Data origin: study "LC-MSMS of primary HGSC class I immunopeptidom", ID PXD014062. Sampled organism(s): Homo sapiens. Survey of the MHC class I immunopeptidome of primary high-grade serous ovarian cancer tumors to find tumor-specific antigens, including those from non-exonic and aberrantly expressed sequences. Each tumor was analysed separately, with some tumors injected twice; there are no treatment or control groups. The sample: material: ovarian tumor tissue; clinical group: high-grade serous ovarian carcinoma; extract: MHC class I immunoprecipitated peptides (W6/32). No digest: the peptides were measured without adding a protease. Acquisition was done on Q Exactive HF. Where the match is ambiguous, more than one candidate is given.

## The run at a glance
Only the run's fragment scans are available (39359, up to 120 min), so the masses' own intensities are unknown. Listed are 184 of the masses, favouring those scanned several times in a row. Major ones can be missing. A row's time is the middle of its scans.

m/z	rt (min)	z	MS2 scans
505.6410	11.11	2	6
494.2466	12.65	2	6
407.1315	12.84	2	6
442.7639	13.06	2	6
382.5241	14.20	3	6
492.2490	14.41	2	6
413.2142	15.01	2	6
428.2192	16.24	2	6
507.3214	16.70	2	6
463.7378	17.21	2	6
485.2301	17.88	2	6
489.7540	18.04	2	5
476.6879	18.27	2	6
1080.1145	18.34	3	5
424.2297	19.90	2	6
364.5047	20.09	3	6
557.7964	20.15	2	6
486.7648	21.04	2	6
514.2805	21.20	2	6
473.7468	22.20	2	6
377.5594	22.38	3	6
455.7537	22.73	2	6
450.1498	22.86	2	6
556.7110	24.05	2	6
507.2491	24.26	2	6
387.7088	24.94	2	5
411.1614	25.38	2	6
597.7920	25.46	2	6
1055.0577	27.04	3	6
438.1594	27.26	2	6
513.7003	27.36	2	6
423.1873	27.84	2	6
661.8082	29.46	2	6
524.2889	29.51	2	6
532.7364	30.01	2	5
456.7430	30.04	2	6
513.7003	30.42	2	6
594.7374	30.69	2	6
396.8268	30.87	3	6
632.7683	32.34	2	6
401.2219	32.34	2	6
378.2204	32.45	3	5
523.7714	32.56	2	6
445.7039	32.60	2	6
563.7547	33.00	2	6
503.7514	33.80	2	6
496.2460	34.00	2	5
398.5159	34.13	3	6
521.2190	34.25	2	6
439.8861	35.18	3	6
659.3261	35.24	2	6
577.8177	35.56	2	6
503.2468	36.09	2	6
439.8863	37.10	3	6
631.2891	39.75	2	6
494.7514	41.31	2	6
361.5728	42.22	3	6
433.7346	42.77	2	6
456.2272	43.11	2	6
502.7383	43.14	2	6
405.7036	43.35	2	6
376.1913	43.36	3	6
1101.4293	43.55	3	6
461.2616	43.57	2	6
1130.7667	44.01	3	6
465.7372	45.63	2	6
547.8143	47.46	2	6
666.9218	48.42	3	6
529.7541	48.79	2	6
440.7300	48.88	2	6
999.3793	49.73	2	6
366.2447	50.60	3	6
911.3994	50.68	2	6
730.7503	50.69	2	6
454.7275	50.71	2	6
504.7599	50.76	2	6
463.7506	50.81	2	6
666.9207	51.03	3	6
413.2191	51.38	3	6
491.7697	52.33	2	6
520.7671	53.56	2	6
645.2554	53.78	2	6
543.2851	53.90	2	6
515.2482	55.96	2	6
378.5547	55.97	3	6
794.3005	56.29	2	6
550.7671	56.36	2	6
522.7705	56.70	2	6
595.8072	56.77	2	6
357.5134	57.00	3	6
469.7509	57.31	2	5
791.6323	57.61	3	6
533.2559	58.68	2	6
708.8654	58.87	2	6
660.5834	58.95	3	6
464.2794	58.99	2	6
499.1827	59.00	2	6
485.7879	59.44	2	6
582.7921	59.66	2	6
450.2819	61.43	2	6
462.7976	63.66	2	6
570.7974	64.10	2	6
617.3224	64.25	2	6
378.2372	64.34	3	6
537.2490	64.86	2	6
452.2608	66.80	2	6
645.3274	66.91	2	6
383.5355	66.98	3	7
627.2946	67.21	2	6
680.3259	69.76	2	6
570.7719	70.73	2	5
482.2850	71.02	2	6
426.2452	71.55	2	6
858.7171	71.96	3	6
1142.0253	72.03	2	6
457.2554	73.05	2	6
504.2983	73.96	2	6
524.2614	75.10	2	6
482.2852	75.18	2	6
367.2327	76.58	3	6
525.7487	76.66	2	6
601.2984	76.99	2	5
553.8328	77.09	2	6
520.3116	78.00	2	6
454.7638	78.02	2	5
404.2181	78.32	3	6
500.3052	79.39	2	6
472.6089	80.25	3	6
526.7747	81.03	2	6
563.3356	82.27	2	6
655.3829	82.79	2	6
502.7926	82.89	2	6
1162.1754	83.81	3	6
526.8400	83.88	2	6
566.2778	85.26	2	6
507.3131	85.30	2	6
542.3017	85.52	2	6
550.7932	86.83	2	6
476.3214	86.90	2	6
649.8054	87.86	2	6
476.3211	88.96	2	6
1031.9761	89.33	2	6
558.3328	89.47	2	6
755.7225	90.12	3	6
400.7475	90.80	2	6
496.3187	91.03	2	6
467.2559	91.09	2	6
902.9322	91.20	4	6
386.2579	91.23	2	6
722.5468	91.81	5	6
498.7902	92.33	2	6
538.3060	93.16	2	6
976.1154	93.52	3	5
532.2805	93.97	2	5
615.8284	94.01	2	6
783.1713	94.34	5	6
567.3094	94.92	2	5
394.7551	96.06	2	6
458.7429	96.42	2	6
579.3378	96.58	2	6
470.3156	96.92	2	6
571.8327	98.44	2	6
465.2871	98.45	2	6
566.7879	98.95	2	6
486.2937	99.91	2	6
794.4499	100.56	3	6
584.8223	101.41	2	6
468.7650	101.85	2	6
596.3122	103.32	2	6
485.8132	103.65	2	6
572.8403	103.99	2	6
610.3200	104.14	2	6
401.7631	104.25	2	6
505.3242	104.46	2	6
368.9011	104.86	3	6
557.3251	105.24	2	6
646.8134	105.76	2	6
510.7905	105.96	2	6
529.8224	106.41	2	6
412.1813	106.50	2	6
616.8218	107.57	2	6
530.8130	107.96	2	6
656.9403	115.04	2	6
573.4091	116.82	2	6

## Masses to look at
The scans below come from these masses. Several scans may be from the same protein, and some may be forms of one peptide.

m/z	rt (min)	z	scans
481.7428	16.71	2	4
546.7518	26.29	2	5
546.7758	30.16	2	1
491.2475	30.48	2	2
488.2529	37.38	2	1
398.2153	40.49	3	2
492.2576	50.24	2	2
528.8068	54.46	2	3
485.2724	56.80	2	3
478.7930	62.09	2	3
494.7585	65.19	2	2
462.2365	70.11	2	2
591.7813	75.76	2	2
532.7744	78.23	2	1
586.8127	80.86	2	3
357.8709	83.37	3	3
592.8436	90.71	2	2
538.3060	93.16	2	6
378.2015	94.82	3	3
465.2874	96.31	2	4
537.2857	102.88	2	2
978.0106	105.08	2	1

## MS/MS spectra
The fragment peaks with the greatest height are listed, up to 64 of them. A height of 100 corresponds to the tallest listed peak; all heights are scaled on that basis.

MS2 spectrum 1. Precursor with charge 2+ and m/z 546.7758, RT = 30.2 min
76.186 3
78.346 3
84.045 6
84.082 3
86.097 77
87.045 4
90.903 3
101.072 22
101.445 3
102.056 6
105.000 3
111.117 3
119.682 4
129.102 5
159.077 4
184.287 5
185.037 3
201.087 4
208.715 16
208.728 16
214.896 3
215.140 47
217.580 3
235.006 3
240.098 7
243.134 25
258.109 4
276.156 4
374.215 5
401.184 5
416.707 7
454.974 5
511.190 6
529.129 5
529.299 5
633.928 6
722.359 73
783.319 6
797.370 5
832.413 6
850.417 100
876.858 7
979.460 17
Explained peaks: {"374.215": "y3", "722.359": "y6", "850.417": "y7", "979.460": "y8", "243.134": "b2", "201.087": "y2-NH3", "832.413": "y7-H2O", "416.707": "y7-H2O++", "215.140": "a2", "240.098": "internal EQ-H2O", "258.109": "internal EQ", "84.045": "E-H2O immonium", "86.097": "L/I immonium", "101.072": "Q immonium", "102.056": "E immonium"}
First choice: IEQSNFRQA
Match probability: 99%
Alternatives: none

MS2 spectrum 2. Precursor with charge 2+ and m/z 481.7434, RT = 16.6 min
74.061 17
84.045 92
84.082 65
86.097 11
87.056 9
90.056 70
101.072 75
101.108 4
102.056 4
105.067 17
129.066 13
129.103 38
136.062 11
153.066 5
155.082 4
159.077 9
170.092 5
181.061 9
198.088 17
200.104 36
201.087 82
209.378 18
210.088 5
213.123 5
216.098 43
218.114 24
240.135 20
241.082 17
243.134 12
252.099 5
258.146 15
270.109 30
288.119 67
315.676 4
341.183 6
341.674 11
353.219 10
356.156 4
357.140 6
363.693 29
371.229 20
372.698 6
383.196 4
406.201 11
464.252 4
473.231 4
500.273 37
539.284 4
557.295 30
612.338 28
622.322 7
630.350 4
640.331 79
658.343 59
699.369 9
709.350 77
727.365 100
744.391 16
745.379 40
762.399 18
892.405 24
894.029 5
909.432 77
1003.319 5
Explained peaks: {"90.056": "y1", "218.114": "y2", "258.146": "b2", "371.229": "b3", "500.273": "b4", "557.295": "b5", "658.343": "b6", "745.379": "b7", "200.104": "y2-H2O", "201.087": "y2-NH3", "288.119": "y3-NH3", "240.135": "b2-H2O", "353.219": "b3-H2O", "539.284": "b5-H2O", "640.331": "b6-H2O", "727.365": "b7-H2O", "101.108": "a1", "630.350": "a6", "473.231": "prec-NH3++", "159.077": "internal GT", "198.088": "internal SQ-H2O", "216.098": "internal SQ", "243.134": "internal EL", "74.061": "T immonium", "84.045": "E-H2O immonium", "84.082": "K-NH3 immonium", "86.097": "L/I immonium", "101.072": "Q immonium", "102.056": "E immonium"}
First choice: KELEGTSQA
Match probability: 99%
Alternatives: none

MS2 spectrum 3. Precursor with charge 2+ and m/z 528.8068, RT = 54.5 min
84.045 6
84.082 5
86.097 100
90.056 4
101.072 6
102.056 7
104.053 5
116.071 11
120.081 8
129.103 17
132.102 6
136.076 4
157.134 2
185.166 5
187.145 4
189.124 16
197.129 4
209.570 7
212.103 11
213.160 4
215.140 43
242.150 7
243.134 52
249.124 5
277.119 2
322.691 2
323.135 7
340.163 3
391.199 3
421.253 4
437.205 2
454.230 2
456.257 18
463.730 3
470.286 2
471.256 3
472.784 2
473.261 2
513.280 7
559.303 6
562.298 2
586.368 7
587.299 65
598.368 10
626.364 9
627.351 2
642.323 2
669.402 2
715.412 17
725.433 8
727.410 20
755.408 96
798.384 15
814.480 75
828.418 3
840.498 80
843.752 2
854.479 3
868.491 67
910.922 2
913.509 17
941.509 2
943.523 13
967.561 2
Explained peaks: {"90.056": "y1", "189.124": "y2", "586.368": "y5", "715.412": "y6", "814.480": "y7", "943.523": "y8", "243.134": "b2", "627.351": "b5", "755.408": "b6", "868.491": "b7", "967.561": "b8", "215.140": "a2", "727.410": "a6", "840.498": "a7", "185.166": "internal IV-CO", "213.160": "internal IV", "242.150": "internal QI", "513.280": "internal VERQ", "84.045": "E-H2O immonium", "86.097": "L/I immonium", "101.072": "Q immonium", "102.056": "E immonium"}
First choice: LEVERQIVA
Match probability: 99%
Alternatives: none

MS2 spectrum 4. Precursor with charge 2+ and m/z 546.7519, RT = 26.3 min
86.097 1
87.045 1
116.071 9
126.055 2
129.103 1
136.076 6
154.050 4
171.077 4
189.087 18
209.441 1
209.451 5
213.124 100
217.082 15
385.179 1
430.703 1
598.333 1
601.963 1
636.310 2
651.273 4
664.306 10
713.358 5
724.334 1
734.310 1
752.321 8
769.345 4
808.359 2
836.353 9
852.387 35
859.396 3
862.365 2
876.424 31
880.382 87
Explained peaks: {"116.071": "y1", "213.124": "y2", "598.333": "y5", "713.358": "y6", "876.424": "y7", "217.082": "b2", "651.273": "b5", "752.321": "b6", "880.382": "b7", "859.396": "y7-NH3", "734.310": "b6-H2O", "862.365": "b7-H2O", "189.087": "a2", "852.387": "a7", "136.076": "Y immonium"}
First choice: SEYDRTQPP
Match probability: 99%
Alternatives: none

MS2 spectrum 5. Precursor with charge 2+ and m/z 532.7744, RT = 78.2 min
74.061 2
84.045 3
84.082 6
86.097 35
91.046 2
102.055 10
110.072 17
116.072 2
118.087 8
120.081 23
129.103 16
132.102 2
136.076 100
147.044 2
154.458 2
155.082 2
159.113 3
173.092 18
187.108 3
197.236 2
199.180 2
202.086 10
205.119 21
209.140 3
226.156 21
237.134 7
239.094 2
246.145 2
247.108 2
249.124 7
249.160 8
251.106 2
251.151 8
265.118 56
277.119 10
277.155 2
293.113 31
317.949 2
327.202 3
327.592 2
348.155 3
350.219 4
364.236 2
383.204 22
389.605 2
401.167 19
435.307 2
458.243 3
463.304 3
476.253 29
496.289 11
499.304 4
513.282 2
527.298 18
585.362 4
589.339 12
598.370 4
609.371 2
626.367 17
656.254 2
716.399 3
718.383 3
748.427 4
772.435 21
Explained peaks: {"246.145": "y3", "383.204": "y4", "496.289": "y5", "609.371": "y6", "772.435": "y7", "293.113": "b2", "265.118": "a2", "209.140": "internal HV-CO", "237.134": "internal HV", "249.160": "internal YL-CO", "251.151": "internal LH", "277.155": "internal YL", "350.219": "internal LHV", "364.236": "internal LLH", "463.304": "internal LLHV", "527.298": "internal YLLH", "84.045": "E-H2O immonium", "86.097": "L/I immonium", "102.055": "E immonium", "110.072": "H immonium", "136.076": "Y immonium"}
First choice: YEYLLHVGA
Match probability: 99%
Alternatives: none

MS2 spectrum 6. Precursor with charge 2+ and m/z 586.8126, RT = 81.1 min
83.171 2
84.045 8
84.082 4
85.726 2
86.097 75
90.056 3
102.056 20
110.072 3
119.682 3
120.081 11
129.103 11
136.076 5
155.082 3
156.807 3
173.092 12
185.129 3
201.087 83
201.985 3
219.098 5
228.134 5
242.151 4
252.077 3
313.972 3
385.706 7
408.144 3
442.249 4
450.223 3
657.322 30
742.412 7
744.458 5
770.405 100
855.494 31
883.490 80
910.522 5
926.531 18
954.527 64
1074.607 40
Explained peaks: {"90.056": "y1", "219.098": "y2", "657.322": "b5", "770.405": "b6", "385.706": "b6++", "883.490": "b7", "442.249": "b7++", "954.527": "b8", "201.087": "y2-H2O", "742.412": "a6", "855.494": "a7", "926.531": "a8", "185.129": "internal LA", "84.045": "E-H2O immonium", "86.097": "L/I immonium", "102.056": "E immonium"}
First choice: REIEELLAEA
Match probability: 99%
Alternatives: none

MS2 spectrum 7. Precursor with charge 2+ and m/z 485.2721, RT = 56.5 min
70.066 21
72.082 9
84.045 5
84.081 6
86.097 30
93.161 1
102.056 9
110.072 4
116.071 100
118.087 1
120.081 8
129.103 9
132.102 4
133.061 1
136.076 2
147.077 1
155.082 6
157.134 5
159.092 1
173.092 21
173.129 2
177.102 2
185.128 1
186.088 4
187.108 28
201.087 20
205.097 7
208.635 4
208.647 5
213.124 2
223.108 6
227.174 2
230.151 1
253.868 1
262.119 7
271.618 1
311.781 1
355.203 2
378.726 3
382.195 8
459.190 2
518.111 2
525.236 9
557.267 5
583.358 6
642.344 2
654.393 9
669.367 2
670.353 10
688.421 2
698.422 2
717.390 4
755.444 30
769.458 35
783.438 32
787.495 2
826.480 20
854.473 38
Explained peaks: {"116.071": "y1", "187.108": "y2", "698.422": "y6", "769.458": "y7", "201.087": "b2", "557.267": "b5", "670.353": "b6", "783.438": "b7", "854.473": "b8", "173.092": "a2", "755.444": "a7", "826.480": "a8", "157.134": "internal LA-CO", "185.128": "internal LA", "227.174": "internal LL", "70.066": "P immonium", "84.045": "E-H2O immonium", "86.097": "L/I immonium", "102.056": "E immonium"}
First choice: AEAERLLAP
Match probability: 99%
Alternatives: none

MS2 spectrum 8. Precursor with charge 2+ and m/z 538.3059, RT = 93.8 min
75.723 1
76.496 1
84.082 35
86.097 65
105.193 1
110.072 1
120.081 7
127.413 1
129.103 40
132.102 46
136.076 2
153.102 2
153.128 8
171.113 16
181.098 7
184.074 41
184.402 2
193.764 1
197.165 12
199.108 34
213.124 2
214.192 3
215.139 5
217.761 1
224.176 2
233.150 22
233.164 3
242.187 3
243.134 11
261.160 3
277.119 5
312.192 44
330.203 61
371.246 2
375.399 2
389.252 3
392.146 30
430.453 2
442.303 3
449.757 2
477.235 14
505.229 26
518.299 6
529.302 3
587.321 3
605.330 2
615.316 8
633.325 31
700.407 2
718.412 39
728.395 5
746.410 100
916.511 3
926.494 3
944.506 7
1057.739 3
Explained peaks: {"132.102": "y1", "233.150": "y2", "330.203": "y3", "242.187": "b2", "389.252": "b3", "518.299": "b4", "633.325": "b5", "746.410": "b6", "944.506": "b8", "215.139": "y2-H2O", "312.192": "y3-H2O", "224.176": "b2-H2O", "371.246": "b3-H2O", "615.316": "b5-H2O", "728.395": "b6-H2O", "926.494": "b8-H2O", "214.192": "a2", "605.330": "a5", "718.412": "a6", "916.511": "a8", "529.302": "prec-H2O++", "171.113": "internal PT-CO", "181.098": "internal PT-H2O", "199.108": "internal PT", "233.164": "internal IF-CO", "261.160": "internal IF", "277.119": "internal FE", "392.146": "internal FED", "505.229": "internal IFED", "84.082": "K-NH3 immonium", "86.097": "L/I immonium", "120.081": "F immonium"}
First choice: KIFEDIPTL
Match probability: 99%
Alternatives: none

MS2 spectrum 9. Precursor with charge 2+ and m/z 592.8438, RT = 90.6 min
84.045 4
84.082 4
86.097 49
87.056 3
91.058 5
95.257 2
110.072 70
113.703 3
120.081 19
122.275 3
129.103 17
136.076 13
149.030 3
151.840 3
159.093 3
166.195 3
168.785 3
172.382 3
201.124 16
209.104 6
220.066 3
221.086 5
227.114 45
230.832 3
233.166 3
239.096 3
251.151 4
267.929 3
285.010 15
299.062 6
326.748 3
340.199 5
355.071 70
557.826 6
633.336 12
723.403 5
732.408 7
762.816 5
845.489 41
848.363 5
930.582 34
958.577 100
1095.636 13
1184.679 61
Explained peaks: {"227.114": "y2", "340.199": "y3", "633.336": "b5", "732.408": "b6", "845.489": "b7", "958.577": "b8", "1095.636": "b9", "209.104": "y2-H2O", "930.582": "a8", "1184.679": "prec", "251.151": "internal LH", "86.097": "L/I immonium", "110.072": "H immonium", "120.081": "F immonium"}
First choice: RLFTDVLLHA
Match probability: 99%
Alternatives: none

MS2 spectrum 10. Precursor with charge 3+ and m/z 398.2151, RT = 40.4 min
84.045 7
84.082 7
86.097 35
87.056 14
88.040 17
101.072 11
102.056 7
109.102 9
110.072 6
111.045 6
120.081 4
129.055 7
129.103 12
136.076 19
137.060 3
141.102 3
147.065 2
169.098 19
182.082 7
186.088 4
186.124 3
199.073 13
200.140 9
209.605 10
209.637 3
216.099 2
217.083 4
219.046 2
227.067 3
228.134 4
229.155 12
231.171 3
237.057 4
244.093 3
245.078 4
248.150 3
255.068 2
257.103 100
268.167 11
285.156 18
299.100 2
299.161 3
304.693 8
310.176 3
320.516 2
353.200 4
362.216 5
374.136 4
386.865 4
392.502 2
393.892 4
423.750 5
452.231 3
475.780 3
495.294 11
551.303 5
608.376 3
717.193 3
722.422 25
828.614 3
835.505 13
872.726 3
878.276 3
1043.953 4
Explained peaks: {"182.082": "y1", "310.176": "y2", "495.294": "y4", "248.150": "y4++", "608.376": "y5", "304.693": "y5++", "722.422": "y6", "835.505": "y7", "244.093": "b2", "353.200": "y6-NH3++", "227.067": "b2-NH3", "87.056": "a1", "216.099": "a2", "285.156": "internal NLG", "84.045": "E-H2O immonium", "84.082": "K-NH3 immonium", "86.097": "L/I immonium", "102.056": "E immonium", "136.076": "Y immonium"}
First choice: NENINLGKKY
Match probability: 99%
Alternatives: none

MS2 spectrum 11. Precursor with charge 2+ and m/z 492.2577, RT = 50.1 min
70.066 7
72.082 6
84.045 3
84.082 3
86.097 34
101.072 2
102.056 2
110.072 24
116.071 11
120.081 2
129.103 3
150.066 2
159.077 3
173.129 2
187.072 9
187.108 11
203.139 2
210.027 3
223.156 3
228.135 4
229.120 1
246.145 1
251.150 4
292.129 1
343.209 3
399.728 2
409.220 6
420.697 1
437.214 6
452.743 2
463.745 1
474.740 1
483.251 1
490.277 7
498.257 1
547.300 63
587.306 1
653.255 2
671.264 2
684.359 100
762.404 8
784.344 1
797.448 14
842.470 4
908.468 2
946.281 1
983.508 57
Explained peaks: {"116.071": "y1", "187.108": "y2", "343.209": "y3", "490.277": "y4", "547.300": "y5", "684.359": "y6", "797.448": "y7", "463.745": "y8++", "187.072": "b2", "437.214": "b4", "908.468": "y8-H2O", "159.077": "a2", "409.220": "a4", "483.251": "prec-H2O++", "983.508": "prec", "223.156": "internal LH-CO", "251.150": "internal LH", "498.257": "internal HGFR", "70.066": "P immonium", "84.045": "E-H2O immonium", "86.097": "L/I immonium", "102.056": "E immonium", "110.072": "H immonium", "120.081": "F immonium"}
First choice: GELHGFRAP
Match probability: 99%
Alternatives: none

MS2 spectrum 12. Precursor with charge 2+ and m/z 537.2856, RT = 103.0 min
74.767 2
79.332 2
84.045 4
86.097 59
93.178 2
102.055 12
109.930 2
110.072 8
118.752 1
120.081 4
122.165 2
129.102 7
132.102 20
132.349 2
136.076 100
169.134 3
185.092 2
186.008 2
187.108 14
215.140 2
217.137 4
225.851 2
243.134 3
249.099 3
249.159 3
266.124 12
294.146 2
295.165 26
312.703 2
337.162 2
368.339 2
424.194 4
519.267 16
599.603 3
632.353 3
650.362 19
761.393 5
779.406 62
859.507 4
Explained peaks: {"132.102": "y1", "295.165": "y2", "266.124": "b2", "337.162": "b3", "424.194": "b4", "650.362": "b6", "779.406": "b7", "249.099": "b2-NH3", "519.267": "b5-H2O", "632.353": "b6-H2O", "761.393": "b7-H2O", "215.140": "internal LE-CO", "243.134": "internal LE", "84.045": "E-H2O immonium", "86.097": "L/I immonium", "102.055": "E immonium", "110.072": "H immonium", "136.076": "Y immonium"}
First choice: HQASILEYL
Match probability: 99%
Alternatives: none

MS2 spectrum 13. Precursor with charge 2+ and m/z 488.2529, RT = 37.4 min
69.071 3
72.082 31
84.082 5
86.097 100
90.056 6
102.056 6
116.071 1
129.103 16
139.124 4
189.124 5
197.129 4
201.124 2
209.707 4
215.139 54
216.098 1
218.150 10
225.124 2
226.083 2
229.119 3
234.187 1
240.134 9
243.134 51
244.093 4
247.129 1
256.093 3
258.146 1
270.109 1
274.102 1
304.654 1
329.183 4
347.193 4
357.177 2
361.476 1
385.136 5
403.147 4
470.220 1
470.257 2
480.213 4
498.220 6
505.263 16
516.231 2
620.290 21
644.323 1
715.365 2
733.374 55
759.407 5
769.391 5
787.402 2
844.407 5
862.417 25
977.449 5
Explained peaks: {"90.056": "y1", "218.150": "y2", "347.193": "y3", "505.263": "y5", "620.290": "y6", "733.374": "y7", "862.417": "y8", "243.134": "b2", "201.124": "y2-NH3", "329.183": "y3-H2O", "715.365": "y7-H2O", "844.407": "y8-H2O", "225.124": "b2-H2O", "215.139": "a2", "229.119": "internal ID", "240.134": "internal EK-H2O", "256.093": "internal DGT-H2O", "258.146": "internal EK", "274.102": "internal DGT", "403.147": "internal DGTE", "84.082": "K-NH3 immonium", "86.097": "L/I immonium", "102.056": "E immonium"}
First choice: IEIDGTEKA
Match probability: 99%
Alternatives: none

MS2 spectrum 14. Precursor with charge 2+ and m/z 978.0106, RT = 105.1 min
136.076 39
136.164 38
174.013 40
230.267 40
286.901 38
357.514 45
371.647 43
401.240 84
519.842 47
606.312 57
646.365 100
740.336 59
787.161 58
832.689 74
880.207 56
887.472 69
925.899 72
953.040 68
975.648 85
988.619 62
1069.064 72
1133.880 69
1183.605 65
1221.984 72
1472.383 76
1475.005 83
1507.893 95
Explained peaks: none
First choice: not identified

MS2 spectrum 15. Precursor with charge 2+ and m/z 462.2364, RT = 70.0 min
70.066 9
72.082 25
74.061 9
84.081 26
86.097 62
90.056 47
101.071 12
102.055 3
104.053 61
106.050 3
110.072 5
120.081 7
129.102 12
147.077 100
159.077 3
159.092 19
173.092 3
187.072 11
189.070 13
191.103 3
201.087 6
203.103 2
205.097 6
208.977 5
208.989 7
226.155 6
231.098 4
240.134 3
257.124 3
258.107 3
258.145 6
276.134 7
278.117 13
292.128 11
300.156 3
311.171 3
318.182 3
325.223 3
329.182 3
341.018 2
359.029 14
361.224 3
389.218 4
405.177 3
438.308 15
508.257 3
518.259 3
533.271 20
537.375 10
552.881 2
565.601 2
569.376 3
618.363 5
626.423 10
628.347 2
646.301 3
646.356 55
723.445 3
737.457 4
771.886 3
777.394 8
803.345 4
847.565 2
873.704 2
Explained peaks: {"90.056": "y1", "147.077": "y2", "278.117": "y3", "258.145": "b2", "329.182": "b3", "533.271": "b5", "646.356": "b6", "777.394": "b7", "240.134": "b2-H2O", "311.171": "b3-H2O", "628.347": "b6-H2O", "618.363": "a6", "173.092": "internal EA-CO", "189.070": "internal MG", "201.087": "internal EA", "205.097": "internal GF", "258.107": "internal EAG", "276.134": "internal AGF", "318.182": "internal GFL", "389.218": "internal AGFL", "405.177": "internal EAGF", "84.081": "K-NH3 immonium", "86.097": "L/I immonium", "102.055": "E immonium", "104.053": "M immonium", "120.081": "F immonium"}
First choice: KEAGFLMGA
Match probability: 99%
Alternatives: none

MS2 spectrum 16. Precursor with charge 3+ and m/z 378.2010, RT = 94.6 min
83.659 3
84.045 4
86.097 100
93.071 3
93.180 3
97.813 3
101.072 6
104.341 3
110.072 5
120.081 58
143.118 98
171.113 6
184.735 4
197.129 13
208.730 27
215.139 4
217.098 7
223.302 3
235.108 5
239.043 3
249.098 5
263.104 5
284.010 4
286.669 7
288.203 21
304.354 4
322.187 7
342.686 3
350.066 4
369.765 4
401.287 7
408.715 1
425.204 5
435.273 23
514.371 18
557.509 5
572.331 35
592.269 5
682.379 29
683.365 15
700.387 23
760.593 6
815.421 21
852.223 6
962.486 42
Explained peaks: {"288.203": "y2", "435.273": "y3", "572.331": "y4", "286.669": "y4++", "700.387": "y5", "815.421": "y6", "962.486": "y7", "171.113": "b2", "683.365": "y5-NH3", "143.118": "a2", "235.108": "internal FD-CO", "263.104": "internal FD", "84.045": "Q-NH3 immonium", "86.097": "L/I immonium", "101.072": "Q immonium", "110.072": "H immonium", "120.081": "F immonium"}
First choice: GLFDQHFRL
Match probability: 99%
Alternatives: none

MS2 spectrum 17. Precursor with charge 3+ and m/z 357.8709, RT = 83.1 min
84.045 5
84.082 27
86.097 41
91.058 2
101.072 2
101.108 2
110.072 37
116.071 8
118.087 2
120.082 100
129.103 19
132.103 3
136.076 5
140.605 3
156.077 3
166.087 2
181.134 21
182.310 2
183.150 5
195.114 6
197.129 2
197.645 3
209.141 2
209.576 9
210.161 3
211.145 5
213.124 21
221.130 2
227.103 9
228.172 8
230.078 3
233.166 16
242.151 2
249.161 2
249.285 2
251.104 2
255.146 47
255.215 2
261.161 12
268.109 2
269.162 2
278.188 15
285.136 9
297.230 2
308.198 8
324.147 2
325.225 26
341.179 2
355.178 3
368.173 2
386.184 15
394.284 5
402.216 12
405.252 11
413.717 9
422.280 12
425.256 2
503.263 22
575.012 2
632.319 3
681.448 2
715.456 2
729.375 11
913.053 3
Explained peaks: {"118.087": "y1", "255.146": "y2", "402.216": "y3", "503.263": "y4", "228.172": "b2", "325.225": "b3", "422.280": "b4", "632.319": "y5-H2O", "729.375": "y6-H2O", "413.717": "y7-H2O++", "210.161": "b2-H2O", "211.145": "b2-NH3", "308.198": "b3-NH3", "405.252": "b4-NH3", "101.108": "a1", "297.230": "a3", "394.284": "a4", "195.114": "internal PP", "197.129": "internal VP", "285.136": "internal FH", "368.173": "internal TFH-H2O", "386.184": "internal TFH", "84.082": "K-NH3 immonium", "110.072": "H immonium", "120.082": "F immonium"}
First choice: KVPPFTFHV
Match probability: 99%
Alternatives: none

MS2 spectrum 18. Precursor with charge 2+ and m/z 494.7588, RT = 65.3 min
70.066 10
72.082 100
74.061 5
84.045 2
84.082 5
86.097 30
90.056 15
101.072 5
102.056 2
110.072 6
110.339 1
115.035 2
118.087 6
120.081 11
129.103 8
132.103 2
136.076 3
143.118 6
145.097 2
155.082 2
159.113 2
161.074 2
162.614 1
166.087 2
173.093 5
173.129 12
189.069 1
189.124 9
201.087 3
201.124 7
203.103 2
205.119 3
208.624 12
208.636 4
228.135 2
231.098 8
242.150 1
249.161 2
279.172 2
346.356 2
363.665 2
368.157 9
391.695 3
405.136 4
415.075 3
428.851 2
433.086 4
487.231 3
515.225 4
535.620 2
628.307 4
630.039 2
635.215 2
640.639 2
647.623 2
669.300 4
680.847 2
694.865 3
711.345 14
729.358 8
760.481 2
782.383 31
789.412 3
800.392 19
Explained peaks: {"90.056": "y1", "189.124": "y2", "231.098": "b2", "368.157": "b3", "515.225": "b4", "628.307": "b5", "729.358": "b6", "800.392": "b7", "242.150": "y3-H2O", "711.345": "b6-H2O", "782.383": "b7-H2O", "391.695": "b7-H2O++", "74.061": "a1", "203.103": "a2", "487.231": "a4", "145.097": "internal TA-CO", "155.082": "internal TA-H2O", "173.093": "internal TA", "72.082": "V immonium", "84.045": "E-H2O immonium", "86.097": "L/I immonium", "102.056": "E immonium", "110.072": "H immonium", "120.081": "F immonium"}
First choice: TEHFLTAVA
Match probability: 99%
Alternatives: none

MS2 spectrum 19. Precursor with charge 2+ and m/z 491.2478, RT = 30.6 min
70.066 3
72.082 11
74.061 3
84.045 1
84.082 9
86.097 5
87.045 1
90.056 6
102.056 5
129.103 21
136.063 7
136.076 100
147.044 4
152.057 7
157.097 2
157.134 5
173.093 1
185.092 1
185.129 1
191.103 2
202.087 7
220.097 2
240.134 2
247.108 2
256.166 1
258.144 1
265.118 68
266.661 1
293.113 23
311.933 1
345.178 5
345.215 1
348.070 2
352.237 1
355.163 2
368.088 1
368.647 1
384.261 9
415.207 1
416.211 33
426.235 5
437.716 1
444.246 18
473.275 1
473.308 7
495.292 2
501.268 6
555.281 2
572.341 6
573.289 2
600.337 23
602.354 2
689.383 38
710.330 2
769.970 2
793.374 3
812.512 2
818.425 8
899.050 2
Explained peaks: {"90.056": "y1", "345.215": "y4", "473.308": "y5", "602.354": "y6", "689.383": "y7", "818.425": "y8", "293.113": "b2", "793.374": "b7", "437.716": "b8-H2O++", "265.118": "a2", "129.103": "internal VG-CO", "157.097": "internal VG", "240.134": "internal EK-H2O", "256.166": "internal VGV", "258.144": "internal EK", "345.178": "internal SEK", "384.261": "internal KVGV", "444.246": "internal SEKV", "72.082": "V immonium", "84.045": "E-H2O immonium", "84.082": "K-NH3 immonium", "102.056": "E immonium", "136.076": "Y immonium"}
First choice: YESEKVGVA
Match probability: 99%
Alternatives: none

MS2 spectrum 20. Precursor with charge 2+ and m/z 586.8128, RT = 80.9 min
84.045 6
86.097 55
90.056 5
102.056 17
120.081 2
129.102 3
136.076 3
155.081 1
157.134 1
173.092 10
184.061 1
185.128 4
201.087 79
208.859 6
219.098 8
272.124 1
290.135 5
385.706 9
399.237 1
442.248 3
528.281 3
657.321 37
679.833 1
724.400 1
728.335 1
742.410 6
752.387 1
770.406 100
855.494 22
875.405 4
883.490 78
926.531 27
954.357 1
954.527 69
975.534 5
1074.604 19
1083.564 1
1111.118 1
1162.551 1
Same precursor as scan 6 and at about the same time. The peaks in common include that scan's b5, b6, b6++, b7, b7++, b8, y1 and y2.
Explained peaks: {"90.056": "y1", "219.098": "y2", "290.135": "y3", "399.237": "b3", "528.281": "b4", "657.321": "b5", "770.406": "b6", "385.706": "b6++", "883.490": "b7", "442.248": "b7++", "954.527": "b8", "1083.564": "b9", "201.087": "y2-H2O", "272.124": "y3-H2O", "742.410": "a6", "855.494": "a7", "926.531": "a8", "157.134": "internal LA-CO", "185.128": "internal LA", "84.045": "E-H2O immonium", "86.097": "L/I immonium", "102.056": "E immonium"}
First choice: REIEELLAEA
Match probability: 99%
Alternatives: none

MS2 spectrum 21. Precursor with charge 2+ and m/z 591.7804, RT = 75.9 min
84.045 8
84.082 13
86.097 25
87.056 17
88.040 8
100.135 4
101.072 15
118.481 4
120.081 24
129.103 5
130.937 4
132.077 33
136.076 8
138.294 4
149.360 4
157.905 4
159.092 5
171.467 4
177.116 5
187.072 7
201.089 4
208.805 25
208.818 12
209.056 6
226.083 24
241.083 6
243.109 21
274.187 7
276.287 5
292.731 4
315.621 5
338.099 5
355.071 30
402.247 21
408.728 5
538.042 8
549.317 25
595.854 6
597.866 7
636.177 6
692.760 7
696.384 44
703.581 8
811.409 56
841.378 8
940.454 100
Explained peaks: {"274.187": "y2", "402.247": "y3", "549.317": "y4", "696.384": "y5", "811.409": "y6", "940.454": "y7", "243.109": "b2", "226.083": "b2-NH3", "87.056": "a1", "84.045": "E-H2O immonium", "88.040": "D immonium", "101.072": "Q immonium", "120.081": "F immonium"}
First choice: NQEDFFQRV
Match probability: 99%
Alternatives: none

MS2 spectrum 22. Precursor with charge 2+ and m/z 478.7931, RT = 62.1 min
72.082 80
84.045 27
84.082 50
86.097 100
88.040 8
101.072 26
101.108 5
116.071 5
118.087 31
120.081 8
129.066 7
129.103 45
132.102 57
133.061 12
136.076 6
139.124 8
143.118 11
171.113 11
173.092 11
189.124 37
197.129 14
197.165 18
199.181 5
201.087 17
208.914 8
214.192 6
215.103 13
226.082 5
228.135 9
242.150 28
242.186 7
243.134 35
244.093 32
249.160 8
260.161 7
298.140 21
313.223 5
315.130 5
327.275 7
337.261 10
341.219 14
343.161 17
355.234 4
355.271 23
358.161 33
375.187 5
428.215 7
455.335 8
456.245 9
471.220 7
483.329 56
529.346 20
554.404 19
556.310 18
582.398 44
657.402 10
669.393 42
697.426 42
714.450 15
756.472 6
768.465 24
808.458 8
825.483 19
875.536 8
Explained peaks: {"132.102": "y1", "260.161": "y2", "375.187": "y3", "242.186": "b2", "355.271": "b3", "483.329": "b5", "582.398": "b6", "697.426": "b7", "825.483": "b8", "242.150": "y2-H2O", "243.134": "y2-NH3", "358.161": "y3-NH3", "456.245": "y4-H2O", "337.261": "b3-H2O", "808.458": "b8-NH3", "101.108": "a1", "214.192": "a2", "327.275": "a3", "455.335": "a5", "554.404": "a6", "129.066": "internal GA", "143.118": "internal IG-CO", "171.113": "internal IG", "215.103": "internal VD", "228.135": "internal GAV", "244.093": "internal DQ", "341.219": "internal IGAV", "343.161": "internal VDQ", "355.234": "internal IIGA", "72.082": "V immonium", "84.045": "Q-NH3 immonium", "84.082": "K-NH3 immonium", "86.097": "L/I immonium", "88.040": "D immonium", "101.072": "Q immonium"}
First choice: KIIGAVDQI
Match probability: 99%
Alternatives: none

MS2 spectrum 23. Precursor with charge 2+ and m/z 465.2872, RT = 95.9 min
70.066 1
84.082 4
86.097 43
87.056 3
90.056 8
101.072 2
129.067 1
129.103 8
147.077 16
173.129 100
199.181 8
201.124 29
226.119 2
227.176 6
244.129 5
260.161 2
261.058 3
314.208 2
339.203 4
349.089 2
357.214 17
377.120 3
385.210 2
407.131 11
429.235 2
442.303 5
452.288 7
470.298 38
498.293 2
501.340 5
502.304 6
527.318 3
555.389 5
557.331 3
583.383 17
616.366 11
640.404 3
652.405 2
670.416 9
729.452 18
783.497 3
Explained peaks: {"90.056": "y1", "147.077": "y2", "260.161": "y3", "501.340": "y5", "616.366": "y6", "729.452": "y7", "201.124": "b2", "314.208": "b3", "429.235": "b4", "557.331": "b5", "670.416": "b6", "783.497": "b7", "129.067": "y2-H2O", "652.405": "b6-H2O", "173.129": "a2", "199.181": "internal LL-CO", "227.176": "internal LL", "244.129": "internal DK", "357.214": "internal LDK", "470.298": "internal LLDK", "84.082": "K-NH3 immonium", "86.097": "L/I immonium"}
First choice: SLLDKIIGA
Match probability: 99%
Alternatives: none

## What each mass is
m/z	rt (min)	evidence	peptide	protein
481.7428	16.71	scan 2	KELEGTSQA	MYLIP
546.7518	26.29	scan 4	SEYDRTQPP	PKP4
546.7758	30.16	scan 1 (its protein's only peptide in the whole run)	IEQSNFRQA	PEX5 (rests on one peptide)
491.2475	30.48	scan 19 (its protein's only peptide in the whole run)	YESEKVGVA	SNAP29 (rests on one peptide)
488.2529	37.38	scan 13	IEIDGTEKA	GABPA
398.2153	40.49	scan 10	NENINLGKKY	MYLIP
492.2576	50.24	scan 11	GELHGFRAP	CEP170B
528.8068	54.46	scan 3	LEVERQIVA	PKP4
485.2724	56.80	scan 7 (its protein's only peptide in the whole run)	AEAERLLAP	TTC39B (rests on one peptide)
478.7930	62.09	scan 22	KIIGAVDQI	CAVIN1
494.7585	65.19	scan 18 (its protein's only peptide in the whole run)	TEHFLTAVA	GNL3L (rests on one peptide)
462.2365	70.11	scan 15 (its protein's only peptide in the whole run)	KEAGFLMGA	CAPN15 (rests on one peptide)
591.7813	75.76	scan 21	NQEDFFQRV	GABPA
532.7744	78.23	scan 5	YEYLLHVGA	SSBP2 (or a close relative)
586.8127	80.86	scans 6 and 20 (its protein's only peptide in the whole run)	REIEELLAEA	KCTD10 (rests on one peptide)
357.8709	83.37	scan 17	KVPPFTFHV	CAVIN1
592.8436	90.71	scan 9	RLFTDVLLHA	ENC1
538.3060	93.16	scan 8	KIFEDIPTL	IFI16
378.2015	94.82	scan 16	GLFDQHFRL	NISCH
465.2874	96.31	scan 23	SLLDKIIGA	CAVIN1
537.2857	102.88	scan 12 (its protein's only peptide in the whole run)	HQASILEYL	CEP104 (rests on one peptide)
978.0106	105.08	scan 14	no label	-

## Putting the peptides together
- Scans 2 and 10: 2 peptides of E3 ubiquitin-protein ligase MYLIP (MYLIP, Q8WY64). These scans cover residues 161-169 and 302-311 of its 445 residues.
- Scans 3 and 4: 2 peptides of Plakophilin-4 (PKP4, Q99569). These scans cover residues 55-63 and 1060-1068 of its 1192 residues.
- Scans 13 and 21: 2 peptides of GA-binding protein alpha chain (GABPA, Q06546). These scans cover residues 12-20 and 226-234 of its 454 residues.
- Scans 17, 22 and 23: 3 peptides of Caveolae-associated protein 1 (CAVIN1, Q6NZI2). These scans cover residues 56-68 and 317-325 of its 390 residues.